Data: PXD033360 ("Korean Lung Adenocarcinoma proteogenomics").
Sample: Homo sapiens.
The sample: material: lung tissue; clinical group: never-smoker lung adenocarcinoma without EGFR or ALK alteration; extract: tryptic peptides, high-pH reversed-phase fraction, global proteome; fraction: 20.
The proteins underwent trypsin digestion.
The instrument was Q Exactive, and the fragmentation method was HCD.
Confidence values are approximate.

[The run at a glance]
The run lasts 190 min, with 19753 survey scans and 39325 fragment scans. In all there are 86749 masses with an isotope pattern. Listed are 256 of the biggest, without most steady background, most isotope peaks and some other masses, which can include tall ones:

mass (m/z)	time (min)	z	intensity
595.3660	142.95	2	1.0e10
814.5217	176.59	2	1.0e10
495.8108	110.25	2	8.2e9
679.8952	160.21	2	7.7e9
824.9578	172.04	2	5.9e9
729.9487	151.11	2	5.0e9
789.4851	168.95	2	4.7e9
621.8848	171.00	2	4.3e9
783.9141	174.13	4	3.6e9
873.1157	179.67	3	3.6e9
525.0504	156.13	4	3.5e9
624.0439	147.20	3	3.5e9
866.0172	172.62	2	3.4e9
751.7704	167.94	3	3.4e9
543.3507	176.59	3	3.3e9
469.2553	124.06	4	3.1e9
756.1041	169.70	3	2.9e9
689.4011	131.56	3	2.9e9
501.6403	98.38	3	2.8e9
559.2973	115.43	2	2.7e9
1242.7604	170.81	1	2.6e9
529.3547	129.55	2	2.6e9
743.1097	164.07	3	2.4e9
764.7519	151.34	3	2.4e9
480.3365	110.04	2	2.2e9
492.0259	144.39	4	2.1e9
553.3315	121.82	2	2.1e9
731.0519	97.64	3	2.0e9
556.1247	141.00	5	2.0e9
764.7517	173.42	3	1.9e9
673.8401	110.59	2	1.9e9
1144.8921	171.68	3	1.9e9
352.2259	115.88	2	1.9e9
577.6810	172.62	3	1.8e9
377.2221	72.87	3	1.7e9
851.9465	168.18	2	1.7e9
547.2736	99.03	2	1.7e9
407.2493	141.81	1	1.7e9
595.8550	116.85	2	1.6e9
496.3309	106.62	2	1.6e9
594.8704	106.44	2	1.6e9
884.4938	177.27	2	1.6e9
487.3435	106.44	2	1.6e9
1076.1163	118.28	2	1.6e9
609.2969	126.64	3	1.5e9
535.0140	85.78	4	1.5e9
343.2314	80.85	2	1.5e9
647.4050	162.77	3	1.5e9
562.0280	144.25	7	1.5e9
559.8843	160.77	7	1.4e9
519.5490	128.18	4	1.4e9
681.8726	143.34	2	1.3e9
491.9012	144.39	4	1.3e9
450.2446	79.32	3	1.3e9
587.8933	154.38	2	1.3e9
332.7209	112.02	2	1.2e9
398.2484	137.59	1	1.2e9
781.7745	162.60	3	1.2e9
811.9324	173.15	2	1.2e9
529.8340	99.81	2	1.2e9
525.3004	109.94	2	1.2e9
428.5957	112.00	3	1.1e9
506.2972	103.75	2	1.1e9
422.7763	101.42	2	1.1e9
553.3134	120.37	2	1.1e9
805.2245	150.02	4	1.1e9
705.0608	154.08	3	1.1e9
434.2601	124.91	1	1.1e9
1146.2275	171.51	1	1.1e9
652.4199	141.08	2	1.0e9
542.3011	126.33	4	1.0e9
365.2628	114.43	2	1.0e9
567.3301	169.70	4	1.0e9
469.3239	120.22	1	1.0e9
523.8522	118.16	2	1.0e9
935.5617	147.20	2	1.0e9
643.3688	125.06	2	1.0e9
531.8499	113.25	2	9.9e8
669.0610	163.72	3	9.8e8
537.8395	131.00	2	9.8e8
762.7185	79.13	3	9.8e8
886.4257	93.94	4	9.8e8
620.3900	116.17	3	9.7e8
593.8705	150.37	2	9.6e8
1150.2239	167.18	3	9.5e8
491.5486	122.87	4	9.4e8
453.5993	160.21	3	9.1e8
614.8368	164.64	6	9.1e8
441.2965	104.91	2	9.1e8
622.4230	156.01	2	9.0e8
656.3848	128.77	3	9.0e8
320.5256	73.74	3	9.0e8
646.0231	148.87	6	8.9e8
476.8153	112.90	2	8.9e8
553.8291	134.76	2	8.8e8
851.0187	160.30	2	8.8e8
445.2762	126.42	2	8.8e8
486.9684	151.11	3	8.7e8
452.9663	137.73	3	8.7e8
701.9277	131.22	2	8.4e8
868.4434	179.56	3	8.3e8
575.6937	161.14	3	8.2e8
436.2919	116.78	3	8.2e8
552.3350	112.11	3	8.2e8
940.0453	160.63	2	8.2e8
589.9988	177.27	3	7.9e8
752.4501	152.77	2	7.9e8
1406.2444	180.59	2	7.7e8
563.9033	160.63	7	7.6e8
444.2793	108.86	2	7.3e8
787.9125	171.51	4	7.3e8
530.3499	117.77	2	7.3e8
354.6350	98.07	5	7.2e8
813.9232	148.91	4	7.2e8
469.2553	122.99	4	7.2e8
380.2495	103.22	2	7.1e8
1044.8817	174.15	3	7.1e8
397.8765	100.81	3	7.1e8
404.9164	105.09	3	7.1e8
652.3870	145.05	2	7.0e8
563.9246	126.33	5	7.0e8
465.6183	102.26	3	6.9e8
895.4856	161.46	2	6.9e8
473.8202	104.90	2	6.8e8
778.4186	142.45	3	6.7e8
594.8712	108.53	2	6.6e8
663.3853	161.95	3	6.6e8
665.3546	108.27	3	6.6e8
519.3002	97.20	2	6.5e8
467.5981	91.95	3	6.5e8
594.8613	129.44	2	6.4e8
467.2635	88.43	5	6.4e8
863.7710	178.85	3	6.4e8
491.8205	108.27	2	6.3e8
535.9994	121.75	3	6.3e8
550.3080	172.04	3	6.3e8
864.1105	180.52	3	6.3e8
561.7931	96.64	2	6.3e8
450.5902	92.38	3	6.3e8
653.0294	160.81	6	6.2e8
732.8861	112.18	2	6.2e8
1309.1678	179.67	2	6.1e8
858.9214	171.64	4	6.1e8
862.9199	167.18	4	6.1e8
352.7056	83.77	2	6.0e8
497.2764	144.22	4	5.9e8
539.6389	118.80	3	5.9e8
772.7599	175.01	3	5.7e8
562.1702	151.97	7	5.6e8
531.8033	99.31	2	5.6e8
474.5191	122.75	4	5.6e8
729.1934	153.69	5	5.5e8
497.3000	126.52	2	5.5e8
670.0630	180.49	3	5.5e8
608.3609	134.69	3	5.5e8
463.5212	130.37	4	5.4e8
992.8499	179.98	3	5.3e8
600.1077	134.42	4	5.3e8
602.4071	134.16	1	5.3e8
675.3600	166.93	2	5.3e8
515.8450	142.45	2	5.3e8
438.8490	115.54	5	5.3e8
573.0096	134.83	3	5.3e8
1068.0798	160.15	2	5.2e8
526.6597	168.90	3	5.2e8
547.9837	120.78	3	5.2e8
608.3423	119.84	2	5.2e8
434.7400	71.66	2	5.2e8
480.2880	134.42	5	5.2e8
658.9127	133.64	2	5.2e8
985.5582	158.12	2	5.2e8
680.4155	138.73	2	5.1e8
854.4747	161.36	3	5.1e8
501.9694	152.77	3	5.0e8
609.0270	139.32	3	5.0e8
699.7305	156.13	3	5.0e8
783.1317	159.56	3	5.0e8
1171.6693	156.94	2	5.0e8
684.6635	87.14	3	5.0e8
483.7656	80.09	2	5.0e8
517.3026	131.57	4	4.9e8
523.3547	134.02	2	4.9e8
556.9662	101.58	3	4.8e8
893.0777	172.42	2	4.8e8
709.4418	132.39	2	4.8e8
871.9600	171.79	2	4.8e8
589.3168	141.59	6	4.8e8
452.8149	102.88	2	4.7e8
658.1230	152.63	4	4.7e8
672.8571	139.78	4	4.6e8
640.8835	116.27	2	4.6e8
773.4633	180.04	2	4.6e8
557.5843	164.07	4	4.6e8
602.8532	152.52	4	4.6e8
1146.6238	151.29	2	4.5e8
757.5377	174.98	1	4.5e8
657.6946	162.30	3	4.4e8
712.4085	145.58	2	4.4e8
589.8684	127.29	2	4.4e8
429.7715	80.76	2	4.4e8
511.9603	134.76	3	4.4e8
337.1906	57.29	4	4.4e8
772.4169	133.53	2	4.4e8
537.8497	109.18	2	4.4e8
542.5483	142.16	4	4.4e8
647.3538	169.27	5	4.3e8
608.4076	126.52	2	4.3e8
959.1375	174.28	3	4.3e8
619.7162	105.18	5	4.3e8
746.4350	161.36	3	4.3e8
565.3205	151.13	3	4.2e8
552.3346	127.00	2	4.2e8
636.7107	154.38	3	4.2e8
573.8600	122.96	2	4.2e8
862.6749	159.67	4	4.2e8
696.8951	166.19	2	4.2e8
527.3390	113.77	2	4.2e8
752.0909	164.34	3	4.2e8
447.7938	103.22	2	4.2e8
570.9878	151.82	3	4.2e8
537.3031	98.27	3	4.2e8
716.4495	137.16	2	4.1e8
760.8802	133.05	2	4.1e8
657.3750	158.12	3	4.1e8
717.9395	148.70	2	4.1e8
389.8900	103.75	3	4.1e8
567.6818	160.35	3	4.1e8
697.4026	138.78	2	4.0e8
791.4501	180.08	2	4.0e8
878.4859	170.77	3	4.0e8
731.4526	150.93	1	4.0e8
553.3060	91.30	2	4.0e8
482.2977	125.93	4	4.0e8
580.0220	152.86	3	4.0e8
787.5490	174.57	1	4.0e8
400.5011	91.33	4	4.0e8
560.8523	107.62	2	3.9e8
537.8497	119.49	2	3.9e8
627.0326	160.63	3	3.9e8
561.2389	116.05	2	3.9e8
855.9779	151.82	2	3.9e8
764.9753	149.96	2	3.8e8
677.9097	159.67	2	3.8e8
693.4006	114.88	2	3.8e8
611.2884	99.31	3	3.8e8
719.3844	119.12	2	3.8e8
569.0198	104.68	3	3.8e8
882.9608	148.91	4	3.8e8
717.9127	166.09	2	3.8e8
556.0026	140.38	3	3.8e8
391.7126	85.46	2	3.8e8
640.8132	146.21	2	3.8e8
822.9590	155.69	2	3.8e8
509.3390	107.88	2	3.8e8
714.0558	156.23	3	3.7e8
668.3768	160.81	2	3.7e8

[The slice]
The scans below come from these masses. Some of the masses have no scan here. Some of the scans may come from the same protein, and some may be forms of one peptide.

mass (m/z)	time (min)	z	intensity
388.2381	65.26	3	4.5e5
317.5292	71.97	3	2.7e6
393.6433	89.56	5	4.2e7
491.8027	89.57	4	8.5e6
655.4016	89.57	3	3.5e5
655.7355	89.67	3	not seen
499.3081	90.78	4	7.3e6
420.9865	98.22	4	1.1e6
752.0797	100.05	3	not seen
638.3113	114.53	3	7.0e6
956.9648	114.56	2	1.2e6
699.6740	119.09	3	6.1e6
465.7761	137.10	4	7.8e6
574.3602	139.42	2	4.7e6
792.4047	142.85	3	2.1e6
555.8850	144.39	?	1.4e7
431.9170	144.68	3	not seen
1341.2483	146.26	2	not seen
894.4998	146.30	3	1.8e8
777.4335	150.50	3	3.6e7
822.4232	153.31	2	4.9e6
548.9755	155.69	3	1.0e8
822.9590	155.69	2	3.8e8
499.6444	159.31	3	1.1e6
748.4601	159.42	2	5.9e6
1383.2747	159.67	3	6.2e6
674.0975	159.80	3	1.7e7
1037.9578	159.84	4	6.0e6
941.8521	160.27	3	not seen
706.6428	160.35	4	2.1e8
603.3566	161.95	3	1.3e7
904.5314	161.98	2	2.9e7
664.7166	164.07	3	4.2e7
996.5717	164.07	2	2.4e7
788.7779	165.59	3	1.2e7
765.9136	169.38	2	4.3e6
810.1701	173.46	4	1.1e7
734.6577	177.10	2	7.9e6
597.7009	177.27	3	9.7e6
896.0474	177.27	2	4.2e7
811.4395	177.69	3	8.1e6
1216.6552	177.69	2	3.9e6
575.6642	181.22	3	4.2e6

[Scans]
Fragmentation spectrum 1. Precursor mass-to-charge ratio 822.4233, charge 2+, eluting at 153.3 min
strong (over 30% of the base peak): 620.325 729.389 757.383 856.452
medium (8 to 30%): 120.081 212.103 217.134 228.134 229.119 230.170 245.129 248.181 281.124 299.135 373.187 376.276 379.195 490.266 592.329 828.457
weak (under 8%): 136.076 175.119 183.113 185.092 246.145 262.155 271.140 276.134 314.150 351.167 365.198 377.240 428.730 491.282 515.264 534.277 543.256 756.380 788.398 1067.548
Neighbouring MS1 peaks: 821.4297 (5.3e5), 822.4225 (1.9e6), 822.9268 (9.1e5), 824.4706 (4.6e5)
Best match: [TMT6plex]-FGGEHVPNSPFQV, probability 0.99
Fragment annotation: 120.081 [imm(F)] | 185.092 [SP internal] | 212.103 [PN internal] | 217.134 [PF-28 internal] | 228.134 [y2-18] | 229.119 [y2-17] | 230.170 [intact tag] | 245.129 [PF internal] | 246.145 [y2] | 276.134 [FQ internal] | 281.124 [PNS-18 internal] | 299.135 [PNS internal] | 373.187 [PFQ internal] | 377.240 [b1] | 428.730 [b6^2+] | 490.266 [y4] | 491.282 [b3] | 534.277 [b8^2+] | 543.256 [PNSPF internal] | 592.329 [a4] | 620.325 [b4] | 729.389 [a5] | 757.383 [b5] | 788.398 [y7] | 828.457 [a6] | 856.452 [b6] | 1067.548 [b8]

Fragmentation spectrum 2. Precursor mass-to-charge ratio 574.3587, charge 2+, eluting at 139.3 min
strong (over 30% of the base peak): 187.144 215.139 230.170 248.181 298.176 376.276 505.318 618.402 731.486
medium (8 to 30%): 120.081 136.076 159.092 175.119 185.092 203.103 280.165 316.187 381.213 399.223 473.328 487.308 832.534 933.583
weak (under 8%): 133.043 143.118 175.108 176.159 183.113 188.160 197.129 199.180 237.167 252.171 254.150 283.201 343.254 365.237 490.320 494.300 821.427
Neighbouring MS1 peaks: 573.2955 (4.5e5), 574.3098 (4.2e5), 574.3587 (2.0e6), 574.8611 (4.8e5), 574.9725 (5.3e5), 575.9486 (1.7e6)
Best match: TLTTLLEK[TMT6plex], probability 0.99
Fragment annotation: 175.108 [TT-28 internal] | 185.092 [TT-18 internal] | 187.144 [a2] | 197.129 [b2-18] | 203.103 [TT internal] | 215.139 [b2] | 230.170 [intact tag] | 298.176 [b3-18] | 316.187 [b3] | 376.276 [y1] | 399.223 [b4-18] | 487.308 [y2-18] | 505.318 [y2] | 618.402 [y3] | 731.486 [y4] | 832.534 [y5] | 933.583 [y6]

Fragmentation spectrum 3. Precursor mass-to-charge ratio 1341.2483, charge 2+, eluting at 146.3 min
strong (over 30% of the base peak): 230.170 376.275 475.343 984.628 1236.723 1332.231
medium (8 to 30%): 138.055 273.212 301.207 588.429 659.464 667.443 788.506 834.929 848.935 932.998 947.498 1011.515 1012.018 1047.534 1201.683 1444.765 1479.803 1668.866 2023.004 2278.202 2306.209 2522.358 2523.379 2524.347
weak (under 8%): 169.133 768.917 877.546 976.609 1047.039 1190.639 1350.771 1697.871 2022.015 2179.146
Best match: [TMT6plex]-APLRVQVQDNEGC[Carbamidomethyl]PVEALVK[TMT6plex] via the M+1 peak, probability 0.99
Fragment annotation: 230.170 [intact tag] | 273.212 [a1] | 301.207 [b1] | 376.275 [y1] | 475.343 [y2] | 588.429 [y3] | 659.464 [y4] | 667.443 [b4] | 768.917 [b12^2+] | 788.506 [y5] | 848.935 [b13^2+] | 877.546 [b6-17] | 976.609 [b7-17] | 984.628 [y7] | 1011.515 [b16^2+] | 1012.018 [b16^2+ isotope] | 1047.039 [b17^2+] | 1047.534 [b17^2+ isotope] | 1190.639 [y19^2+] | 1201.683 [y9] | 1236.723 [b9] | 1332.231 [precursor-17^2+] | 1350.771 [b10] | 1444.765 [y11] | 1479.803 [b11] | 2022.015 [b16] | 2023.004 [b16 isotope]

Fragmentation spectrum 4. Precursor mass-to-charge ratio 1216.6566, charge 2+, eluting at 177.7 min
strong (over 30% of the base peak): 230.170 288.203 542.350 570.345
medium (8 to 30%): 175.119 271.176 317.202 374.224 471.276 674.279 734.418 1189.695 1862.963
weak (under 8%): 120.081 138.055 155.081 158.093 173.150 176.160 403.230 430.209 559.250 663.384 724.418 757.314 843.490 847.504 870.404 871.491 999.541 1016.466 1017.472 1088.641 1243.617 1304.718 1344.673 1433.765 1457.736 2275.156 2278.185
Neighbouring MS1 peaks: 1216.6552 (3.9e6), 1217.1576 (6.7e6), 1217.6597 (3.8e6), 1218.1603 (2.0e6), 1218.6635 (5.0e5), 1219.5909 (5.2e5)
Best match: [TMT6plex]-SGPVPGFQEDTLQLAFIDLR, probability 0.99
Fragment annotation: 120.081 [imm(F)] | 155.081 [GP internal] | 158.093 [y1-17] | 175.119 [y1] | 230.170 [intact tag] | 271.176 [y2-17] | 288.203 [y2] | 317.202 [b1] | 374.224 [b2] | 403.230 [y3] | 430.209 [PGFQ internal] | 471.276 [b3] | 542.350 [a4] | 559.250 [PGFQE internal] | 570.345 [b4] | 663.384 [y5] | 674.279 [PGFQED internal] | 724.418 [b6] | 734.418 [y6] | 843.490 [a7] | 847.504 [y7] | 871.491 [b7] | 999.541 [b8] | 1088.641 [y9] | 1189.695 [y10] | 1243.617 [b10] | 1304.718 [y11] | 1344.673 [b11] | 1433.765 [y12] | 1457.736 [b12] | 1862.963 [y16]

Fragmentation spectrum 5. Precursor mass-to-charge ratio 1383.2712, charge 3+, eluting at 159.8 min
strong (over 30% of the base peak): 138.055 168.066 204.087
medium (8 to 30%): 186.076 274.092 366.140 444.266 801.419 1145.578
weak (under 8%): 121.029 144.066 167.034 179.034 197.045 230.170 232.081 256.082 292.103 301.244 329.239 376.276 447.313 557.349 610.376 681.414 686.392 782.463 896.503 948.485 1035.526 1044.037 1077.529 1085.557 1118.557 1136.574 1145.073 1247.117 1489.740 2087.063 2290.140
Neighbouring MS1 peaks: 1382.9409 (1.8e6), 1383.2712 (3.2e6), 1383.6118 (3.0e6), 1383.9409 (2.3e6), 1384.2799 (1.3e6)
Best match: [TMT6plex]-VDLEDFENNTAYAK[TMT6plex] with an N-glycan of about 2061 Da, composition not settled, probability 0.90
Fragment annotation: 138.055 [oxonium HexNAc fragment] | 144.066 [oxonium HexNAc fragment] | 168.066 [oxonium HexNAc-2H2O] | 186.076 [oxonium HexNAc-H2O] | 204.087 [oxonium HexNAc] | 230.170 [intact tag] | 301.244 [a1] | 329.239 [b1] | 366.140 [oxonium HexHexNAc] | 376.276 [y1] | 444.266 [b2] | 447.313 [y2] | 557.349 [b3] | 610.376 [y3] | 681.414 [y4] | 686.392 [b4] | 782.463 [y5] | 801.419 [b5] | 896.503 [y6] | 948.485 [b6] | 1044.037 [Y0^2+] | 1077.529 [b7] | 1145.578 [Y1^2+] | 1247.117 [Y2^2+] | 2087.063 [Y0] | 2290.140 [Y1]

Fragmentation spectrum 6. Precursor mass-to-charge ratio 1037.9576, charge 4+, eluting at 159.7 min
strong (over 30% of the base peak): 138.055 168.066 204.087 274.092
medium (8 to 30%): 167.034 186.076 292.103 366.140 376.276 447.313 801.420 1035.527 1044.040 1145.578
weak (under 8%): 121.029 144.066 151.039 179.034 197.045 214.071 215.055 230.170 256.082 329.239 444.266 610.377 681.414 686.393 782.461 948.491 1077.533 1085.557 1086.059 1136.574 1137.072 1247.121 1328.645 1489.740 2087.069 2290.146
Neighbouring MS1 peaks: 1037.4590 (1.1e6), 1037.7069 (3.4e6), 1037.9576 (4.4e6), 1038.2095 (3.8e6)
Best match: [TMT6plex]-VDLEDFENNTAYAK[TMT6plex] carrying about 2061 Da of N-glycan of unsettled composition, taking the precursor as the M+1 isotope peak, probability 0.90
Fragment annotation: 138.055 [oxonium HexNAc fragment] | 144.066 [oxonium HexNAc fragment] | 168.066 [oxonium HexNAc-2H2O] | 186.076 [oxonium HexNAc-H2O] | 204.087 [oxonium HexNAc] | 230.170 [intact tag] | 329.239 [b1] | 366.140 [oxonium HexHexNAc] | 376.276 [y1] | 444.266 [b2] | 447.313 [y2] | 610.377 [y3] | 681.414 [y4] | 686.393 [b4] | 782.461 [y5] | 801.420 [b5] | 948.491 [b6] | 1044.040 [Y0^2+] | 1077.533 [b7] | 1145.578 [Y1^2+] | 1247.121 [Y2^2+] | 2087.069 [Y0] | 2290.146 [Y1]

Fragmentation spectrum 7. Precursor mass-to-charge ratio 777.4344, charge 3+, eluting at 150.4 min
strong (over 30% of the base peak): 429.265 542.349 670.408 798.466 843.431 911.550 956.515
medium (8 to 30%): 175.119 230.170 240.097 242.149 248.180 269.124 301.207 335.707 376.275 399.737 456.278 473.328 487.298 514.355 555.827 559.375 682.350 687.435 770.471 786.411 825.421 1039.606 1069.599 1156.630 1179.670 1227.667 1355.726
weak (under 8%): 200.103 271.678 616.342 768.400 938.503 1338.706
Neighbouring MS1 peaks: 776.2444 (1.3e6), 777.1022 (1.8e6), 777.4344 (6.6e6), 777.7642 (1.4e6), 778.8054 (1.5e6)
Best match: [TMT6plex]-AQLQQIQASLLGSM[Oxidation]EQALR, probability 0.90
Fragment annotation: 175.119 [y1] | 200.103 [QA internal] | 230.170 [intact tag] | 242.149 [QL internal] | 301.207 [b1] | 429.265 [b2] | 487.298 [y4] | 514.355 [a3] | 542.349 [b3] | 616.342 [y5] | 670.408 [b4] | 770.471 [a5] | 786.411 [y7-64] | 798.466 [b5] | 843.431 [y8-64] | 911.550 [b6] | 956.515 [y9-64] | 1039.606 [b7] | 1069.599 [y10-64] | 1156.630 [y11-64] | 1179.670 [b9-18] | 1227.667 [y12-64] | 1355.726 [y13-64]

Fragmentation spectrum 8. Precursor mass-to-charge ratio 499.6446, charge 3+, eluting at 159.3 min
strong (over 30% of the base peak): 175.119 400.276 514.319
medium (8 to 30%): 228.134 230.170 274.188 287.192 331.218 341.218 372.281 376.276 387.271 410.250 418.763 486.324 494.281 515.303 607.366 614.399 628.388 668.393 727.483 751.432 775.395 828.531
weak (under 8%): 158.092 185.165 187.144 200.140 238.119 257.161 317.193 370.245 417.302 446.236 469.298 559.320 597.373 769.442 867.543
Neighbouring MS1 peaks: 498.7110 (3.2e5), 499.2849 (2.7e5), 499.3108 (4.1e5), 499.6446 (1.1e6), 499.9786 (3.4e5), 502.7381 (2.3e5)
Best match: [TMT6plex]-GLNPGTLNILVR via the M+1 peak, probability 0.99
Fragment annotation: 158.092 [y1-17] | 175.119 [y1] | 200.140 [LN-28 internal] | 228.134 [LN internal] | 230.170 [intact tag] | 257.161 [y2-17] | 274.188 [y2] | 287.192 [b1] | 341.218 [LNI internal] | 370.245 [y3-17] | 372.281 [a2] | 387.271 [y3] | 400.276 [b2] | 486.324 [a3] | 514.319 [b3] | 597.373 [y5-17] | 614.399 [y5] | 668.393 [b5] | 727.483 [y6] | 751.432 [b6-18] | 769.442 [b6] | 828.531 [y7] | 867.543 [y8-18]

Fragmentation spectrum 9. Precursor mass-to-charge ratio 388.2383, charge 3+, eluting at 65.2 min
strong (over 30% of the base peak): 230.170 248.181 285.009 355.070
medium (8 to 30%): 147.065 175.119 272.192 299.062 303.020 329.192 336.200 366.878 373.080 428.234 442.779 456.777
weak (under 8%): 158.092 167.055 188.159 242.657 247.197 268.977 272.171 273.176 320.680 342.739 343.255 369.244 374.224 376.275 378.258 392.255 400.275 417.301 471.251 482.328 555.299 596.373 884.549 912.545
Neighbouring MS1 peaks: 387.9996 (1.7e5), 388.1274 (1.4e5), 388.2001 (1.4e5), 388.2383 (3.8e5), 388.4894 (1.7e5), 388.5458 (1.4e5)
Best match: [TMT6plex]-RIPHSPAR, probability 0.60; alternatively something unlisted, probability 0.40
Fragment annotation: 158.092 [y1-17] | 175.119 [y1] | 230.170 [intact tag] | 482.328 [b2-17]

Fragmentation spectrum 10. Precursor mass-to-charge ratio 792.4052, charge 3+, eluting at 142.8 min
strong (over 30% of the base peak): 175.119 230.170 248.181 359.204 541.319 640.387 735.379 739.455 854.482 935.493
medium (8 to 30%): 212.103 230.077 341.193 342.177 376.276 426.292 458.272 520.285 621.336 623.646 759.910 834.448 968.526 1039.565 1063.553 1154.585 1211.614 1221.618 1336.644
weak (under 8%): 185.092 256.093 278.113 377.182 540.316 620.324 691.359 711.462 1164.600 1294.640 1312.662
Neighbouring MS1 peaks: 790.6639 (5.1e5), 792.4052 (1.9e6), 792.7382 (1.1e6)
Best match: [TMT6plex]-PVDVVDNADGTQTVNYVPSR, probability 0.99
Fragment annotation: 175.119 [y1] | 185.092 [PS internal] | 230.077 [DN internal] | 230.170 [intact tag] | 278.113 [NY internal] | 341.193 [y3-18] | 342.177 [y3-17] | 359.204 [y3] | 377.182 [VNY internal] | 426.292 [b2] | 458.272 [y4] | 541.319 [b3] | 621.336 [y5] | 640.387 [b4] | 711.462 [a5] | 735.379 [y6] | 739.455 [b5] | 834.448 [y7] | 854.482 [b6] | 935.493 [y8] | 968.526 [b7] | 1039.565 [b8] | 1063.553 [y9] | 1154.585 [b9] | 1164.600 [y10] | 1211.614 [b10] | 1221.618 [y11] | 1294.640 [b11-18] | 1312.662 [b11] | 1336.644 [y12]

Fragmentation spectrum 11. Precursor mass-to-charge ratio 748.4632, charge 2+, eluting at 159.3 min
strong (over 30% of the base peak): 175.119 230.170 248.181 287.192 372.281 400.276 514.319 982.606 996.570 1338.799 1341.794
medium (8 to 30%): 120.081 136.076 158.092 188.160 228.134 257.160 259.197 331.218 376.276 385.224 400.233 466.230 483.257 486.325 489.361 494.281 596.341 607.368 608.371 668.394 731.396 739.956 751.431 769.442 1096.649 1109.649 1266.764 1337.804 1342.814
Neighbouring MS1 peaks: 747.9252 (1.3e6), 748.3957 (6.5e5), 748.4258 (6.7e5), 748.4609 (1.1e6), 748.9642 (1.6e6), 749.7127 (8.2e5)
Best match: [TMT6plex]-GLNPGTLNILVR, probability 0.99
Fragment annotation: 158.092 [y1-17] | 175.119 [y1] | 228.134 [LN internal] | 230.170 [intact tag] | 257.160 [y2-17] | 259.197 [a1] | 287.192 [b1] | 372.281 [a2] | 400.276 [b2] | 483.257 [PGTLN internal] | 486.325 [a3] | 514.319 [b3] | 596.341 [PGTLNI internal] | 668.394 [b5] | 739.956 [precursor-17^2+] | 751.431 [b6-18] | 769.442 [b6] | 982.606 [y9] | 996.570 [b8] | 1096.649 [y10] | 1109.649 [b9]

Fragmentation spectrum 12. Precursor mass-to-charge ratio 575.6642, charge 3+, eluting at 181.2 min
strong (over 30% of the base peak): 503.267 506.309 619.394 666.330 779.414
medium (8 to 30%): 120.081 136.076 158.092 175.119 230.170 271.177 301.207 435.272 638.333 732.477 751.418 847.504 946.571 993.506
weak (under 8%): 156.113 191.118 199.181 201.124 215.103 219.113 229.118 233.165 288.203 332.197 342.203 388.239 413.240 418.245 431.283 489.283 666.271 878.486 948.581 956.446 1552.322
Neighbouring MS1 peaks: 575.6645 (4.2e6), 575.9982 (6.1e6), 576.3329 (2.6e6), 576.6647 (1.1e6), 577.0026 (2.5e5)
Best match: [TMT6plex]-ASDYLVDLIAFLR, probability 0.99
Fragment annotation: 120.081 [imm(F)] | 136.076 [imm(Y)] | 158.092 [y1-17] | 175.119 [y1] | 191.118 [AF-28 internal] | 201.124 [DL-28 internal] | 215.103 [VD internal] | 219.113 [AF internal] | 229.118 [DL internal] | 230.170 [intact tag] | 271.177 [y2-17] | 288.203 [y2] | 301.207 [b1] | 332.197 [IAF internal] | 342.203 [DLI internal] | 388.239 [b2] | 413.240 [DLIA internal] | 418.245 [y3-17] | 435.272 [y3] | 489.283 [y4-17] | 503.267 [b3] | 506.309 [y4] | 619.394 [y5] | 638.333 [a4] | 666.330 [b4] | 732.477 [y6] | 751.418 [a5] | 779.414 [b5] | 847.504 [y7] | 878.486 [b6] | 946.571 [y8] | 993.506 [b7]

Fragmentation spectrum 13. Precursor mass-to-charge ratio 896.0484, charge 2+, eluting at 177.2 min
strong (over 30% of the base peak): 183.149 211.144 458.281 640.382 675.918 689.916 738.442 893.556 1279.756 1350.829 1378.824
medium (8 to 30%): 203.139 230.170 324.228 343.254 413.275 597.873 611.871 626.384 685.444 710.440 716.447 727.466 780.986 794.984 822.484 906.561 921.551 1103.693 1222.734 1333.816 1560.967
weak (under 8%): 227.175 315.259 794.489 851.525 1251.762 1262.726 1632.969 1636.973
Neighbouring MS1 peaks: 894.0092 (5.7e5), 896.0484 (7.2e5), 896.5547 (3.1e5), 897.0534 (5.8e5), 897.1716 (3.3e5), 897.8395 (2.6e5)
Best match: [TMT6plex]-IDLRPVLGEGVPILA, probability 0.99
Fragment annotation: 183.149 [PI-28 internal] | 203.139 [y2] | 211.144 [PI internal] | 227.175 [IL internal] | 230.170 [intact tag] | 315.259 [a1] | 324.228 [PIL internal] | 343.254 [b1] | 413.275 [y4] | 458.281 [b2] | 611.871 [b9^2+] | 640.382 [b10^2+] | 689.916 [b11^2+] | 710.440 [b4-17] | 727.466 [b4] | 738.442 [b12^2+] | 794.984 [b13^2+] | 851.525 [b14^2+] | 906.561 [b6-17] | 1222.734 [b9] | 1251.762 [a10] | 1262.726 [b10-17] | 1279.756 [b10] | 1333.816 [y13] | 1350.829 [a11] | 1378.824 [b11]

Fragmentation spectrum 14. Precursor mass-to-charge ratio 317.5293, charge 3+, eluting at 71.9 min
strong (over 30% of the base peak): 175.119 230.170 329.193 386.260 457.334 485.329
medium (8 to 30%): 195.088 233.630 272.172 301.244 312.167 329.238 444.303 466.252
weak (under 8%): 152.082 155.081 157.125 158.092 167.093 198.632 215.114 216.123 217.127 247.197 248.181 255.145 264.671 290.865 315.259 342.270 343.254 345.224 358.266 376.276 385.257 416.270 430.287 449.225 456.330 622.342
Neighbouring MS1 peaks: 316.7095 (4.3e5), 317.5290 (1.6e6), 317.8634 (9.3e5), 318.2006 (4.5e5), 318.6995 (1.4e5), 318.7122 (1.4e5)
Best match: [TMT6plex]-VGVHGPR, probability 0.99
Fragment annotation: 155.081 [GP internal] | 158.092 [y1-17] | 167.093 [HG-28 internal] | 175.119 [y1] | 195.088 [HG internal] | 230.170 [intact tag] | 233.630 [y4^2+] | 255.145 [y2-17] | 272.172 [y2] | 301.244 [a1] | 312.167 [y3-17] | 329.193 [y3] | 329.238 [b1] | 358.266 [a2] | 386.260 [b2] | 449.225 [y4-17] | 457.334 [a3] | 466.252 [y4] | 485.329 [b3] | 622.342 [y6]

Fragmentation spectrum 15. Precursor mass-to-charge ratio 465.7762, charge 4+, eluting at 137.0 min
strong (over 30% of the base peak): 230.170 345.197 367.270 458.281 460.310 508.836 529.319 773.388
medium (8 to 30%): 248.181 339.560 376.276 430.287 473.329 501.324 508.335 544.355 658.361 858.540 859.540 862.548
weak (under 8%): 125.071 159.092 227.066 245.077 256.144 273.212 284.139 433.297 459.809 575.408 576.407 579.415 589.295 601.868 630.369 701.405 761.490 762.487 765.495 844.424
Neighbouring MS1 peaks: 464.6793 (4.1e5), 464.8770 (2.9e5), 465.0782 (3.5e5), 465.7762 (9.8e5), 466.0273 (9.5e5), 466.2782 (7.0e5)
Best match: [TMT6plex]-DLAEDAPWK[TMT6plex]K[TMT6plex], probability 0.99
Fragment annotation: 159.092 [imm(W)] | 227.066 [ED-18 internal] | 230.170 [intact tag] | 245.077 [ED internal] | 256.144 [PW-28 internal] | 284.139 [PW internal] | 339.560 [y4^3+] | 345.197 [b1] | 367.270 [y2^2+] | 376.276 [y1] | 430.287 [a2] | 458.281 [b2] | 460.310 [y3^2+] | 501.324 [a3] | 508.836 [y4^2+] | 529.319 [b3] | 544.355 [y5^2+] | 601.868 [y6^2+] | 630.369 [a4] | 658.361 [b4] | 773.388 [b5] | 844.424 [b6]

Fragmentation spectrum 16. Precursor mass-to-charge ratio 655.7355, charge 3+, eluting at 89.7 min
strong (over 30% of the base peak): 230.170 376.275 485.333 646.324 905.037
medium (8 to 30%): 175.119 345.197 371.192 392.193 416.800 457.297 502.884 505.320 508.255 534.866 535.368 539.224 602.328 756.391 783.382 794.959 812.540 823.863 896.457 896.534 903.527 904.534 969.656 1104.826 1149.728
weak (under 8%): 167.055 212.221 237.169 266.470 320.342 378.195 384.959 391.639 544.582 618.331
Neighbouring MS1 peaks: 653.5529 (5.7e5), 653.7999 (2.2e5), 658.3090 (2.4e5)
Best match: [TMT6plex]-ETGEHLVHVK[TMT6plex]K[TMT6plex] via the M+1 peak, probability 0.99
Fragment annotation: 230.170 [intact tag] | 376.275 [y1] | 392.193 [b5^2+] | 416.800 [y3^2+] | 485.333 [y4^2+] | 534.866 [y5^2+] | 535.368 [y5^2+ isotope] | 618.331 [a4] | 646.324 [b4] | 783.382 [b5] | 794.959 [b10^2+] | 896.457 [b6] | 969.656 [y4]

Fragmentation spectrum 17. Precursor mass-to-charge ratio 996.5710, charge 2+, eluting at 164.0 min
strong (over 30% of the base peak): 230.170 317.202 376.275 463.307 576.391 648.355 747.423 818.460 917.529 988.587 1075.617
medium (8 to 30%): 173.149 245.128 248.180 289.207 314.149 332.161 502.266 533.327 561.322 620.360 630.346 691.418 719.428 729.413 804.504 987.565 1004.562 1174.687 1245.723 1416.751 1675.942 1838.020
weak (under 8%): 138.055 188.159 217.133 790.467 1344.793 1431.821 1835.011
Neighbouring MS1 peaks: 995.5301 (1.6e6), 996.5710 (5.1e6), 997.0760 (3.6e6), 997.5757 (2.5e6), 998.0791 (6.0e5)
Best match: [TMT6plex]-SPFSVAVSPSLDLSK[TMT6plex], probability 0.99
Fragment annotation: 217.133 [PF-28 internal] | 230.170 [intact tag] | 245.128 [PF internal] | 289.207 [a1] | 314.149 [PFS-18 internal] | 317.202 [b1] | 332.161 [PFS internal] | 376.275 [y1] | 463.307 [y2] | 502.266 [PFSVA internal] | 533.327 [a3] | 561.322 [b3] | 576.391 [y3] | 620.360 [a4] | 630.346 [b4-18] | 648.355 [b4] | 691.418 [y4] | 719.428 [a5] | 729.413 [b5-18] | 747.423 [b5] | 790.467 [a6] | 804.504 [y5] | 818.460 [b6] | 917.529 [b7] | 987.565 [precursor-18^2+] | 988.587 [y7] | 1004.562 [b8] | 1075.617 [y8] | 1174.687 [y9] | 1245.723 [y10] | 1344.793 [y11] | 1416.751 [b12] | 1431.821 [y12] | 1675.942 [y14]

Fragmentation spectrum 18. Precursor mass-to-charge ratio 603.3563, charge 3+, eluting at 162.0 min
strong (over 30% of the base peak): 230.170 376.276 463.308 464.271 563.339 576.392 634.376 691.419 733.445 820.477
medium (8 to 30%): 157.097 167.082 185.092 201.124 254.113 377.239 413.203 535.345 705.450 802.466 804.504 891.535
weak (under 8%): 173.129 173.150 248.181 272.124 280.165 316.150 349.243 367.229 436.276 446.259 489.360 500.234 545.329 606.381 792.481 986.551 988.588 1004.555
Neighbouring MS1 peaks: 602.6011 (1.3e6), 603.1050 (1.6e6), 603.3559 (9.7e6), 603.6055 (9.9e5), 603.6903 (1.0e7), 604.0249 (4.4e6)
Compared with scan 17, the neutral mass is about 184.08 Da lighter. Recurring here: scan 17's y1, y2, y3, y4, y5 and y7. Moved by the same mass: scan 17's b3 to 377.239 (b1 here), b4 to 464.271 (b2 here), b5 to 563.339 (b3 here), b6 to 634.376 (b4 here), b7 to 733.445 (b5 here).
Best match: [TMT6plex]-FSVAVSPSLDLSK[TMT6plex], probability 0.99
Fragment annotation: 157.097 [SP-28 internal] | 167.082 [SP-18 internal] | 173.129 [SL-28 internal] | 185.092 [SP internal] | 201.124 [SL internal] | 230.170 [intact tag] | 254.113 [SPS-18 internal] | 272.124 [SPS internal] | 316.150 [SLD internal] | 349.243 [a1] | 376.276 [y1] | 377.239 [b1] | 413.203 [PSLD internal] | 436.276 [a2] | 446.259 [b2-18] | 463.308 [y2] | 464.271 [b2] | 535.345 [a3] | 545.329 [b3-18] | 563.339 [b3] | 576.392 [y3] | 606.381 [a4] | 634.376 [b4] | 691.419 [y4] | 705.450 [a5] | 733.445 [b5] | 792.481 [a6] | 802.466 [b6-18] | 804.504 [y5] | 820.477 [b6] | 891.535 [y6] | 986.551 [b8-18] | 988.588 [y7] | 1004.555 [b8]

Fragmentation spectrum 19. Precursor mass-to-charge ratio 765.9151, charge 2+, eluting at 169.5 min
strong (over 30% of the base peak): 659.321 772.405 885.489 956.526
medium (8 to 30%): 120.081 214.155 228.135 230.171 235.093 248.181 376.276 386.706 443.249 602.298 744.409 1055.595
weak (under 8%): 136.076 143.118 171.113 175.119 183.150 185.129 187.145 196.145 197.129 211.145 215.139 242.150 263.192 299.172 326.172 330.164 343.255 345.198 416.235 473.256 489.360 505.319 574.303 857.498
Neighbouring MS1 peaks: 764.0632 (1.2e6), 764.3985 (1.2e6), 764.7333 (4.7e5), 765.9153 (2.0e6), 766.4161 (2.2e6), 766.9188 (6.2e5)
Best match: [TMT6plex]-DAGEGLLAVQITD, probability 0.99
Fragment annotation: 143.118 [GL-28 internal] | 171.113 [GL internal] | 185.129 [LA internal] | 187.145 [IT-28 internal] | 197.129 [IT-18 internal] | 214.155 [QI-28 internal] | 215.139 [IT internal] | 228.135 [VQ internal] | 230.171 [intact tag] | 235.093 [y2] | 242.150 [QI internal] | 299.172 [AVQ internal] | 330.164 [y3-18] | 345.198 [b1] | 416.235 [b2] | 473.256 [b3] | 574.303 [a4] | 602.298 [b4] | 659.321 [b5] | 744.409 [a6] | 772.405 [b6] | 857.498 [a7] | 885.489 [b7] | 956.526 [b8] | 1055.595 [b9]

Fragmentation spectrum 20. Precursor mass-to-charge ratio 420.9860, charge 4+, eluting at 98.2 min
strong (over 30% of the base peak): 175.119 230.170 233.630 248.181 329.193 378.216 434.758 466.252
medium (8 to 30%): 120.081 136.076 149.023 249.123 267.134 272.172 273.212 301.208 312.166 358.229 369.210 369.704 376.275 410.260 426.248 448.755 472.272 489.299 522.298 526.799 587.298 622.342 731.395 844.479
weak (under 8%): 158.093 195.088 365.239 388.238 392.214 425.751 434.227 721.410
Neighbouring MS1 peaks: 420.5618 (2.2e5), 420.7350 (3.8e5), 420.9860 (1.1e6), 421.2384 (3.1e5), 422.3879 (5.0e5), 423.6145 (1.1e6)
Best match: [TMT6plex]-AGNNM[Oxidation]LLVGVHGPR via the M+1 peak, probability 0.85; alternatively [TMT6plex]-AGNN[Deamidated]M[Oxidation]LLVGVHGPR, probability 0.10
A deamidated peptide is hard to tell from a heavier isotope of the unmodified one.
Fragment annotation (top candidate): 158.093 [y1-17] | 175.119 [y1] | 230.170 [intact tag] | 233.630 [y4^2+] | 272.172 [y2] | 273.212 [a1] | 301.208 [b1] | 312.166 [y3-17] | 329.193 [y3] | 358.229 [b2] | 466.252 [y4] | 472.272 [b3] | 622.342 [y6] | 721.410 [y7]

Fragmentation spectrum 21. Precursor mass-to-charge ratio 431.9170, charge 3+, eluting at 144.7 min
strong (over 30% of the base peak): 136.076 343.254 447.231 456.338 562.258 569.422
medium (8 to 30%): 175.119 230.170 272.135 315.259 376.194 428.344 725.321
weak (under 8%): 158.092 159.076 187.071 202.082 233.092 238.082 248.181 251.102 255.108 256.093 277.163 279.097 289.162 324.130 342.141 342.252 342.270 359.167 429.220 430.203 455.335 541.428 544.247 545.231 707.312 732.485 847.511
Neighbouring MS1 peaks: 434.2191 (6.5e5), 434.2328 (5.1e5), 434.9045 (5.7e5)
Best match: [TMT6plex]-LLIYDASNR, probability 0.99
Fragment annotation: 136.076 [imm(Y)] | 158.092 [y1-17] | 159.076 [AS internal] | 175.119 [y1] | 187.071 [DA internal] | 202.082 [SN internal] | 230.170 [intact tag] | 251.102 [YD-28 internal] | 272.135 [y2-17] | 279.097 [YD internal] | 289.162 [y2] | 315.259 [a1] | 343.254 [b1] | 359.167 [y3-17] | 376.194 [y3] | 428.344 [a2] | 429.220 [y4-18] | 430.203 [y4-17] | 447.231 [y4] | 456.338 [b2] | 541.428 [a3] | 544.247 [y5-18] | 545.231 [y5-17] | 562.258 [y5] | 569.422 [b3] | 707.312 [y6-18] | 725.321 [y6] | 732.485 [b4] | 847.511 [b5]

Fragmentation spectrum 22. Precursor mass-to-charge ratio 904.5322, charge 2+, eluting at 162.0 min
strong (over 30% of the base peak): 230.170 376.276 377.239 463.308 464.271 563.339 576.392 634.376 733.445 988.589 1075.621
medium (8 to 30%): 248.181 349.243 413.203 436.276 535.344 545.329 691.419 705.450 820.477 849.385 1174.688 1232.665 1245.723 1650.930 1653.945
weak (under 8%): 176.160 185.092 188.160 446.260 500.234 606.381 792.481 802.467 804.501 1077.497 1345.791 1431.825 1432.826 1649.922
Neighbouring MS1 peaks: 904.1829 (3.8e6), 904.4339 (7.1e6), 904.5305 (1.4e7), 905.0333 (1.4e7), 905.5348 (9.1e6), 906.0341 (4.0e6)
The same neutral mass as scan 18, at another charge and at about the same time. Shared peaks include scan 18's b5, b6, y1, y2, y3, y4, y5 and y7.
Best match: [TMT6plex]-FSVAVSPSLDLSK[TMT6plex], probability 0.99
Fragment annotation: 185.092 [SP internal] | 230.170 [intact tag] | 349.243 [a1] | 376.276 [y1] | 377.239 [b1] | 413.203 [PSLD internal] | 436.276 [a2] | 446.260 [b2-18] | 463.308 [y2] | 464.271 [b2] | 535.344 [a3] | 545.329 [b3-18] | 563.339 [b3] | 576.392 [y3] | 606.381 [a4] | 634.376 [b4] | 691.419 [y4] | 705.450 [a5] | 733.445 [b5] | 792.481 [a6] | 802.467 [b6-18] | 804.501 [y5] | 820.477 [b6] | 988.589 [y7] | 1075.621 [y8] | 1174.688 [y9] | 1232.665 [b10] | 1245.723 [y10] | 1431.825 [y12] | 1432.826 [y12 isotope]

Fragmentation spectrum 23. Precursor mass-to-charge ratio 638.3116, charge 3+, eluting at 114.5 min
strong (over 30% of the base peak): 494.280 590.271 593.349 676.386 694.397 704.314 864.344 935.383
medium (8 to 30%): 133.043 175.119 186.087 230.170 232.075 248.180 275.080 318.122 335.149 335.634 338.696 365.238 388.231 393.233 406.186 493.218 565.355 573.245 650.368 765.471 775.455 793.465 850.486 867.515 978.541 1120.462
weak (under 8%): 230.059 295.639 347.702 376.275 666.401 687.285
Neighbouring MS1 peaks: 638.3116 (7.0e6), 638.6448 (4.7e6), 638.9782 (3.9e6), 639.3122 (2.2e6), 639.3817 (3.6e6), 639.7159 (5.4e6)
Best match: [TMT6plex]-YTVTVGQAC[Carbamidomethyl]NPSAC[Carbamidomethyl]R, probability 0.99
Fragment annotation: 133.043 [imm(C(cam))] | 175.119 [y1] | 186.087 [GQ internal] | 230.170 [intact tag] | 232.075 [AC[Carbamidomethyl] internal] | 275.080 [C[Carbamidomethyl]N internal] | 295.639 [y5^2+] | 318.122 [y2-17] | 335.149 [y2] | 365.238 [a1] | 393.233 [b1] | 406.186 [y3] | 493.218 [y4] | 494.280 [b2] | 565.355 [a3] | 573.245 [y5-17] | 590.271 [y5] | 593.349 [b3] | 666.401 [a4] | 676.386 [b4-18] | 687.285 [y6-17] | 694.397 [b4] | 704.314 [y6] | 765.471 [a5] | 775.455 [b5-18] | 793.465 [b5] | 850.486 [b6] | 864.344 [y7] | 935.383 [y8] | 978.541 [b7] | 1120.462 [y10]

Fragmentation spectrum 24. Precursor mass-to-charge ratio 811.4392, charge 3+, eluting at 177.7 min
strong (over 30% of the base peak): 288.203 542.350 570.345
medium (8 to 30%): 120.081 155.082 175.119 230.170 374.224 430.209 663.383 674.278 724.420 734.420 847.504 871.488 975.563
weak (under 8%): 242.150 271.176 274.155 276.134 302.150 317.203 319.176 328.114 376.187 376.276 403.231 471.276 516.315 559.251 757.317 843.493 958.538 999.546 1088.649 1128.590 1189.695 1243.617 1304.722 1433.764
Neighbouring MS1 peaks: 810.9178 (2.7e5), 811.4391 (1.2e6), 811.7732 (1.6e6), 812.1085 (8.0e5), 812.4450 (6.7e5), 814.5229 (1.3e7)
Same neutral mass as scan 4, in a different charge state and at about the same time. Recurring here: scan 4's y3, y5, y6, y7, y9, y10, y11 and y12.
Best match: [TMT6plex]-SGPVPGFQEDTLQLAFIDLR, probability 0.99
Fragment annotation: 120.081 [imm(F)] | 155.082 [GP internal] | 175.119 [y1] | 230.170 [intact tag] | 242.150 [LQ internal] | 271.176 [y2-17] | 276.134 [FQ internal] | 288.203 [y2] | 302.150 [PGF internal] | 317.203 [b1] | 374.224 [b2] | 376.187 [FID internal] | 403.231 [y3] | 430.209 [PGFQ internal] | 471.276 [b3] | 516.315 [y4] | 542.350 [a4] | 559.251 [PGFQE internal] | 570.345 [b4] | 663.383 [y5] | 674.278 [PGFQED internal] | 724.420 [b6] | 734.420 [y6] | 843.493 [a7] | 847.504 [y7] | 871.488 [b7] | 958.538 [y8-17] | 975.563 [y8] | 999.546 [b8] | 1088.649 [y9] | 1128.590 [b9] | 1189.695 [y10] | 1243.617 [b10] | 1304.722 [y11] | 1433.764 [y12]

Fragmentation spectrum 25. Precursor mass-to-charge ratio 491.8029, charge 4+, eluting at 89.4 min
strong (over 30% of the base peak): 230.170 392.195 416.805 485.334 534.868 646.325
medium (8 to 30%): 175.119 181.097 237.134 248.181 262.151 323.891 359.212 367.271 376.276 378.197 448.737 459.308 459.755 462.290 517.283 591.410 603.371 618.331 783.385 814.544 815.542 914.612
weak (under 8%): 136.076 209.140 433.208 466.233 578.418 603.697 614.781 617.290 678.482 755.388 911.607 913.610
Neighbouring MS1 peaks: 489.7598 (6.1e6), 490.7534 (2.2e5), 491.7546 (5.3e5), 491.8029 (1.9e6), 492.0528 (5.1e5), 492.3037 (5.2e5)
Best match: [TMT6plex]-ETGEHLVHVK[TMT6plex]K[TMT6plex], probability 0.99
Fragment annotation: 209.140 [VH-28 internal] | 230.170 [intact tag] | 237.134 [VH internal] | 323.891 [y4^3+] | 359.212 [b1] | 367.271 [y2^2+] | 376.276 [y1] | 392.195 [b5^2+] | 416.805 [y3^2+] | 448.737 [b6^2+] | 485.334 [y4^2+] | 517.283 [b3] | 534.868 [y5^2+] | 591.410 [y6^2+] | 618.331 [a4] | 646.325 [b4] | 755.388 [a5] | 783.385 [b5]

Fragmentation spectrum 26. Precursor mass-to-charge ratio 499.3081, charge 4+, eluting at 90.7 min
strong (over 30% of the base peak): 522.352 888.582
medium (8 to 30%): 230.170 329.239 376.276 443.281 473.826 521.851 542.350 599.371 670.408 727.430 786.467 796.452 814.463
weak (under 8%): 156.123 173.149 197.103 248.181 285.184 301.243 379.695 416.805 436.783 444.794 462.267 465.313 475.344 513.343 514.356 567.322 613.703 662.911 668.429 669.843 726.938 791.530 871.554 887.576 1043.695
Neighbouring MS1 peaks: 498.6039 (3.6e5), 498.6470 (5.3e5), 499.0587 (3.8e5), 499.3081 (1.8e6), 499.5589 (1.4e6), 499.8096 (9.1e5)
Best match: [TMT6plex]-VNVGAGSHPNK[TMT6plex]VK[TMT6plex], probability 0.99
Fragment annotation: 230.170 [intact tag] | 301.243 [a1] | 329.239 [b1] | 376.276 [y1] | 416.805 [y3^2+] | 443.281 [b2] | 465.313 [y4-17^2+] | 473.826 [y4^2+] | 475.344 [y2] | 514.356 [a3] | 522.352 [y5^2+] | 542.350 [b3] | 599.371 [b4] | 662.911 [y8^2+] | 668.429 [PNK[TMT6plex]V internal] | 670.408 [b5] | 726.938 [y10^2+] | 727.430 [b6] | 786.467 [a7] | 796.452 [b7-18] | 814.463 [b7] | 1043.695 [y5]

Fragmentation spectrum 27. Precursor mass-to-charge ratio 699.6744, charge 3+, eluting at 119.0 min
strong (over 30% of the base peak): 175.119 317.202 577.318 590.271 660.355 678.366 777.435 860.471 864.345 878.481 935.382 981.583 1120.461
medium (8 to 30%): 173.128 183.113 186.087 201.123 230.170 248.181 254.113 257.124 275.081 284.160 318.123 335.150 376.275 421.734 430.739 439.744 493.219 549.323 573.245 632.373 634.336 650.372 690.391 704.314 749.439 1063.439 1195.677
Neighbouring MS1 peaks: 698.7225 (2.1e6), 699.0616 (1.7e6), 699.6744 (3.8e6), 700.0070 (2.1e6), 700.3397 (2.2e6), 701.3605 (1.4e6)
Compared with scan 23, the neutral mass is about 184.09 Da heavier. Recurring here: that scan's y1, y2, y4, y5, y6, y7, y8 and y10. Moved by the same mass: that scan's b1 to 577.318 (b3 here), b2 to 678.366 (b4 here), b3 to 777.435 (b5 here), b4 to 878.481 (b6 here).
Best match: [TMT6plex]-SPYTVTVGQAC[Carbamidomethyl]NPSAC[Carbamidomethyl]R, probability 0.99
Fragment annotation: 173.128 [TV-28 internal] | 175.119 [y1] | 183.113 [TV-18 internal] | 186.087 [GQ internal] | 201.123 [TV internal] | 230.170 [intact tag] | 257.124 [GQA internal] | 275.081 [C[Carbamidomethyl]N internal] | 317.202 [b1] | 318.123 [y2-17] | 335.150 [y2] | 493.219 [y4] | 549.323 [a3] | 573.245 [y5-17] | 577.318 [b3] | 590.271 [y5] | 650.372 [a4] | 660.355 [b4-18] | 678.366 [b4] | 704.314 [y6] | 749.439 [a5] | 777.435 [b5] | 860.471 [b6-18] | 864.345 [y7] | 878.481 [b6] | 935.382 [y8] | 1063.439 [y9] | 1120.461 [y10]

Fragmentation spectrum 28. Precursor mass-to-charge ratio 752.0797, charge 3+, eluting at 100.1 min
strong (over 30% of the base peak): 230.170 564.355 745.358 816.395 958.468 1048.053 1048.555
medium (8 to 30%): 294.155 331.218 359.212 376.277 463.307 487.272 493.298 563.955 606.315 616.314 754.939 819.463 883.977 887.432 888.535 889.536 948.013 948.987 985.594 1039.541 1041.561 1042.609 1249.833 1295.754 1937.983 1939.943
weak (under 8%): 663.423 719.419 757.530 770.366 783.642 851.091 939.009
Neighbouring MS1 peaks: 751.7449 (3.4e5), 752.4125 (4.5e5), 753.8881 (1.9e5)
Best match: [TMT6plex]-EQEEAAAPRGPPQVTSK[TMT6plex] via the M+1 peak, probability 0.99
Fragment annotation: 230.170 [intact tag] | 331.218 [a1] | 359.212 [b1] | 376.277 [y1] | 463.307 [y2] | 487.272 [b2] | 493.298 [y7^2+] | 564.355 [y3] | 606.315 [b9^2+] | 616.314 [b3] | 663.423 [y4] | 719.419 [y12^2+] | 745.358 [b4] | 754.939 [y13^2+] | 816.395 [b5] | 819.463 [y14^2+] | 883.977 [y15^2+] | 887.432 [b6] | 888.535 [y6] | 889.536 [y6 isotope] | 939.009 [y16-18^2+] | 948.013 [y16^2+] | 958.468 [b7] | 985.594 [y7] | 1042.609 [y8] | 1295.754 [y10]

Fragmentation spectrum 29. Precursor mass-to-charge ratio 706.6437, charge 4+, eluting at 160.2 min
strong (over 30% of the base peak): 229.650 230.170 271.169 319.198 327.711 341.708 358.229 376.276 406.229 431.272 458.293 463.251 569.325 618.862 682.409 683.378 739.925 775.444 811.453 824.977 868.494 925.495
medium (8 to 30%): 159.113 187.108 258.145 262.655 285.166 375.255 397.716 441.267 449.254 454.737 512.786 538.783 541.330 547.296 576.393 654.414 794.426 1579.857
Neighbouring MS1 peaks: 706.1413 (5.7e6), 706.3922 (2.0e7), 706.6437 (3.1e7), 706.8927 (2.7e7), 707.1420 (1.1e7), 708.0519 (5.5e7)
Best match: [TMT6plex]-QM[Oxidation]QLENVSVALEFLDRESIK[TMT6plex], probability 0.90
Fragment annotation: 230.170 [intact tag] | 258.145 [SVA internal] | 358.229 [b1] | 376.276 [y1] | 431.272 [y5^2+] | 441.267 [b2-64] | 569.325 [b3-64] | 576.393 [y3] | 618.862 [y8^2+] | 682.409 [b4-64] | 683.378 [y9^2+] | 739.925 [y10^2+] | 775.444 [y11^2+] | 811.453 [b5-64] | 824.977 [y12^2+] | 868.494 [y13^2+] | 925.495 [b6-64]

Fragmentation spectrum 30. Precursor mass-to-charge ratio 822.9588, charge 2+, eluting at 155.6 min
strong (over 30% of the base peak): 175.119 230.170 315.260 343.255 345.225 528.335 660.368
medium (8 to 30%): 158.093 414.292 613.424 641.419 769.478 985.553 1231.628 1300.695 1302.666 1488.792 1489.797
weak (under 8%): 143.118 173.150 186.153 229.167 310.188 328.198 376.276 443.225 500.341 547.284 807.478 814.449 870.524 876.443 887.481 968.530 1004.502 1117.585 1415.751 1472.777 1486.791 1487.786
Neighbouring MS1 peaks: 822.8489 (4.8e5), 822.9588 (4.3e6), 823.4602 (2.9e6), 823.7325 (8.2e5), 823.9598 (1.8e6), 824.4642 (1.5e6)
Best match: [TMT6plex]-IANLQTDLSDGLR, probability 0.99
Fragment annotation: 158.093 [y1-17] | 175.119 [y1] | 230.170 [intact tag] | 315.260 [a1] | 328.198 [y3-17] | 343.255 [b1] | 345.225 [y3] | 414.292 [b2] | 443.225 [y4-17] | 500.341 [a3] | 528.335 [b3] | 547.284 [y5] | 613.424 [a4] | 641.419 [b4] | 660.368 [y6] | 769.478 [b5] | 814.449 [precursor-17^2+] | 870.524 [b6] | 876.443 [y8] | 968.530 [b7-17] | 985.553 [b7] | 1004.502 [y9] | 1117.585 [y10] | 1231.628 [y11] | 1300.695 [b10] | 1302.666 [y12]

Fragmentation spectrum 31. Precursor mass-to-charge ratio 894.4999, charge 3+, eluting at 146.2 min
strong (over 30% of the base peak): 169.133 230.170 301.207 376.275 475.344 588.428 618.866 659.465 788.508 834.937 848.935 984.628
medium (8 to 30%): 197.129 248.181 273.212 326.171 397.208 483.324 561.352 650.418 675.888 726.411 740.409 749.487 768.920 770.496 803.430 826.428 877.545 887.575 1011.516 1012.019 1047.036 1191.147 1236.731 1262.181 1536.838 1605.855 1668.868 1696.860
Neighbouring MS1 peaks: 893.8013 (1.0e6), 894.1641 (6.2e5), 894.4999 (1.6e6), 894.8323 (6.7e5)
Best match: [TMT6plex]-APLRVQVQDNEGC[Carbamidomethyl]PVEALVK[TMT6plex] via the M+1 peak, probability 0.99
Fragment annotation: 169.133 [PV-28 internal] | 197.129 [PV internal] | 230.170 [intact tag] | 273.212 [a1] | 301.207 [b1] | 326.171 [PVE internal] | 376.275 [y1] | 397.208 [PVEA internal] | 475.344 [y2] | 561.352 [b8^2+] | 588.428 [y3] | 618.866 [b9^2+] | 650.418 [b4-17] | 659.465 [y4] | 675.888 [b10^2+] | 740.409 [b11^2+] | 749.487 [b5-17] | 768.920 [b12^2+] | 770.496 [y5-18] | 788.508 [y5] | 848.935 [b13^2+] | 877.545 [b6-17] | 887.575 [y6] | 984.628 [y7] | 1011.516 [b16^2+] | 1012.019 [b16^2+ isotope] | 1047.036 [b17^2+] | 1236.731 [b9] | 1536.838 [b12] | 1668.868 [a13] | 1696.860 [b13]

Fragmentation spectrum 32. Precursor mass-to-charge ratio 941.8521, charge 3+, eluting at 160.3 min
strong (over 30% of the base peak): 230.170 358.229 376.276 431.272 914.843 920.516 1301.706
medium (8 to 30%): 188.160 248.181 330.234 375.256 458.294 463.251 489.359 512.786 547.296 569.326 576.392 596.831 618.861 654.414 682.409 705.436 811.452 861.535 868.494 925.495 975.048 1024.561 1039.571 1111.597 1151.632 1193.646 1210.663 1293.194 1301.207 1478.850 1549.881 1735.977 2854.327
Same neutral mass as scan 29, in a different charge state and at about the same time. Recurring here: that scan's b1, y1, y3, y5^2+, y8^2+ and y13^2+.
Best match: [TMT6plex]-QM[Oxidation]QLENVSVALEFLDRESIK[TMT6plex], probability 0.99
Fragment annotation: 230.170 [intact tag] | 330.234 [a1] | 358.229 [b1] | 376.276 [y1] | 431.272 [y5^2+] | 489.359 [y2] | 569.326 [b3-64] | 576.392 [y3] | 618.861 [y8^2+] | 682.409 [b4-64] | 705.436 [y4] | 811.452 [b5-64] | 861.535 [y5] | 868.494 [y13^2+] | 920.516 [precursor-64^3+] | 925.495 [b6-64] | 975.048 [y15^2+] | 1024.561 [b7-64] | 1039.571 [y16^2+] | 1111.597 [b8-64] | 1151.632 [y18-17^2+] | 1210.663 [b9-64] | 1478.850 [y10] | 1549.881 [y11] | 1735.977 [y13]

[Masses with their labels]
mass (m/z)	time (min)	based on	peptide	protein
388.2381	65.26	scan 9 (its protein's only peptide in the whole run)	[TMT6plex]-RIPHSPAR (uncertain)	PPFIA1, if the peptide is right (rests on one peptide)
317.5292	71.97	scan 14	[TMT6plex]-VGVHGPR	FLNA
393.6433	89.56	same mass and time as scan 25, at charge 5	[TMT6plex]-ETGEHLVHVK[TMT6plex]K[TMT6plex]	FLNA
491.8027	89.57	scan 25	[TMT6plex]-ETGEHLVHVK[TMT6plex]K[TMT6plex]	FLNA
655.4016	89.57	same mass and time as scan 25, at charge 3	[TMT6plex]-ETGEHLVHVK[TMT6plex]K[TMT6plex]	FLNA
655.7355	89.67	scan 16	[TMT6plex]-ETGEHLVHVK[TMT6plex]K[TMT6plex] via the M+1 peak	FLNA
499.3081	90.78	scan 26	[TMT6plex]-VNVGAGSHPNK[TMT6plex]VK[TMT6plex]	FLNA
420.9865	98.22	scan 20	[TMT6plex]-AGNNM[Oxidation]LLVGVHGPR via the M+1 peak	FLNA
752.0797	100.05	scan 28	[TMT6plex]-EQEEAAAPRGPPQVTSK[TMT6plex] via the M+1 peak	EXOC8
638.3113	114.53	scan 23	[TMT6plex]-YTVTVGQAC[Carbamidomethyl]NPSAC[Carbamidomethyl]R	FLNA
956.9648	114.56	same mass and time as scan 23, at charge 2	[TMT6plex]-YTVTVGQAC[Carbamidomethyl]NPSAC[Carbamidomethyl]R	FLNA
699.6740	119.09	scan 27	[TMT6plex]-SPYTVTVGQAC[Carbamidomethyl]NPSAC[Carbamidomethyl]R	FLNA
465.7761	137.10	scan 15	[TMT6plex]-DLAEDAPWK[TMT6plex]K[TMT6plex]	FLNA (or a close relative)
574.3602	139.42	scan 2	TLTTLLEK[TMT6plex]	EXOC8
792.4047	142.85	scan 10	[TMT6plex]-PVDVVDNADGTQTVNYVPSR	FLNA
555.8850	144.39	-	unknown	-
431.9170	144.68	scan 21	[TMT6plex]-LLIYDASNR	IGKV3D-11 (or a close relative)
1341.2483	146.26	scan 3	[TMT6plex]-APLRVQVQDNEGC[Carbamidomethyl]PVEALVK[TMT6plex] via the M+1 peak	FLNA
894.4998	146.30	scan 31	[TMT6plex]-APLRVQVQDNEGC[Carbamidomethyl]PVEALVK[TMT6plex] via the M+1 peak	FLNA
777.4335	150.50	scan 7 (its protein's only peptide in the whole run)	[TMT6plex]-AQLQQIQASLLGSM[Oxidation]EQALR	HK3 (rests on one peptide)
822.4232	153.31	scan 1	[TMT6plex]-FGGEHVPNSPFQV	FLNA
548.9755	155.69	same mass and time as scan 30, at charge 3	[TMT6plex]-IANLQTDLSDGLR	FLNA
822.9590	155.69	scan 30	[TMT6plex]-IANLQTDLSDGLR	FLNA
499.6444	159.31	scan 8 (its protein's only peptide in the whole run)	[TMT6plex]-GLNPGTLNILVR via the M+1 peak	PTPRK (rests on one peptide)
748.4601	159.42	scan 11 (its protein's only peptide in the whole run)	[TMT6plex]-GLNPGTLNILVR	PTPRK (rests on one peptide)
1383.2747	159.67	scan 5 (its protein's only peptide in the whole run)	[TMT6plex]-VDLEDFENNTAYAK[TMT6plex] with an N-glycan of about 2061 Da, composition not settled	MFAP4 (rests on one peptide)
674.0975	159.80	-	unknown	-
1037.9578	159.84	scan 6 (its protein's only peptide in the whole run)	[TMT6plex]-VDLEDFENNTAYAK[TMT6plex] carrying about 2061 Da of N-glycan of unsettled composition, taking the precursor as the M+1 isotope peak	MFAP4 (rests on one peptide)
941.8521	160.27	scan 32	[TMT6plex]-QM[Oxidation]QLENVSVALEFLDRESIK[TMT6plex]	FLNA (or a close relative)
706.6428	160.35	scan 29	[TMT6plex]-QM[Oxidation]QLENVSVALEFLDRESIK[TMT6plex]	FLNA (or a close relative)
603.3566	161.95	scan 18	[TMT6plex]-FSVAVSPSLDLSK[TMT6plex]	FLNA
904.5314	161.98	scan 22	[TMT6plex]-FSVAVSPSLDLSK[TMT6plex]	FLNA
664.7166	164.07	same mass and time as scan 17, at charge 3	[TMT6plex]-SPFSVAVSPSLDLSK[TMT6plex]	FLNA
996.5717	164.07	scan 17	[TMT6plex]-SPFSVAVSPSLDLSK[TMT6plex]	FLNA
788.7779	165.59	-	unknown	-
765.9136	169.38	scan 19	[TMT6plex]-DAGEGLLAVQITD	FLNA (or a close relative)
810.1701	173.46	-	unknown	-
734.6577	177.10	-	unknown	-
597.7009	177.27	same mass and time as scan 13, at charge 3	[TMT6plex]-IDLRPVLGEGVPILA	CAND1
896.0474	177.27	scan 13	[TMT6plex]-IDLRPVLGEGVPILA	CAND1
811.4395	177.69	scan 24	[TMT6plex]-SGPVPGFQEDTLQLAFIDLR	EXOC6B
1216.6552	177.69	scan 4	[TMT6plex]-SGPVPGFQEDTLQLAFIDLR	EXOC6B
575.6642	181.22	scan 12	[TMT6plex]-ASDYLVDLIAFLR	EXOC6B

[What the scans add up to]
- Scans 1, 3, 10, 14, 15, 16, 17, 18, 19, 20, 22, 23, 25, 26, 27, 29, 30, 31 and 32: 15 peptides of Filamin-A (FLNA, P21333). These scans cover residues 34-43, 64-76, 101-120, 468-484, 705-724, 761-773, 959-973, 1496-1515, 1574-1586, 1726-1738, 2015-2025 and 2585-2598 of its 2647 residues. 3 of the peptides could also come from a close relative.
- Scans 2 and 28: 2 peptides of Exocyst complex component 8 (EXOC8, Q8IYI6). These scans cover residues 161-168 and 291-307 of its 725 residues.
- Scans 4, 12 and 24: 2 peptides of Exocyst complex component 6B (EXOC6B, Q9Y2D4). These scans cover residues 638-650 and 712-731 of its 811 residues.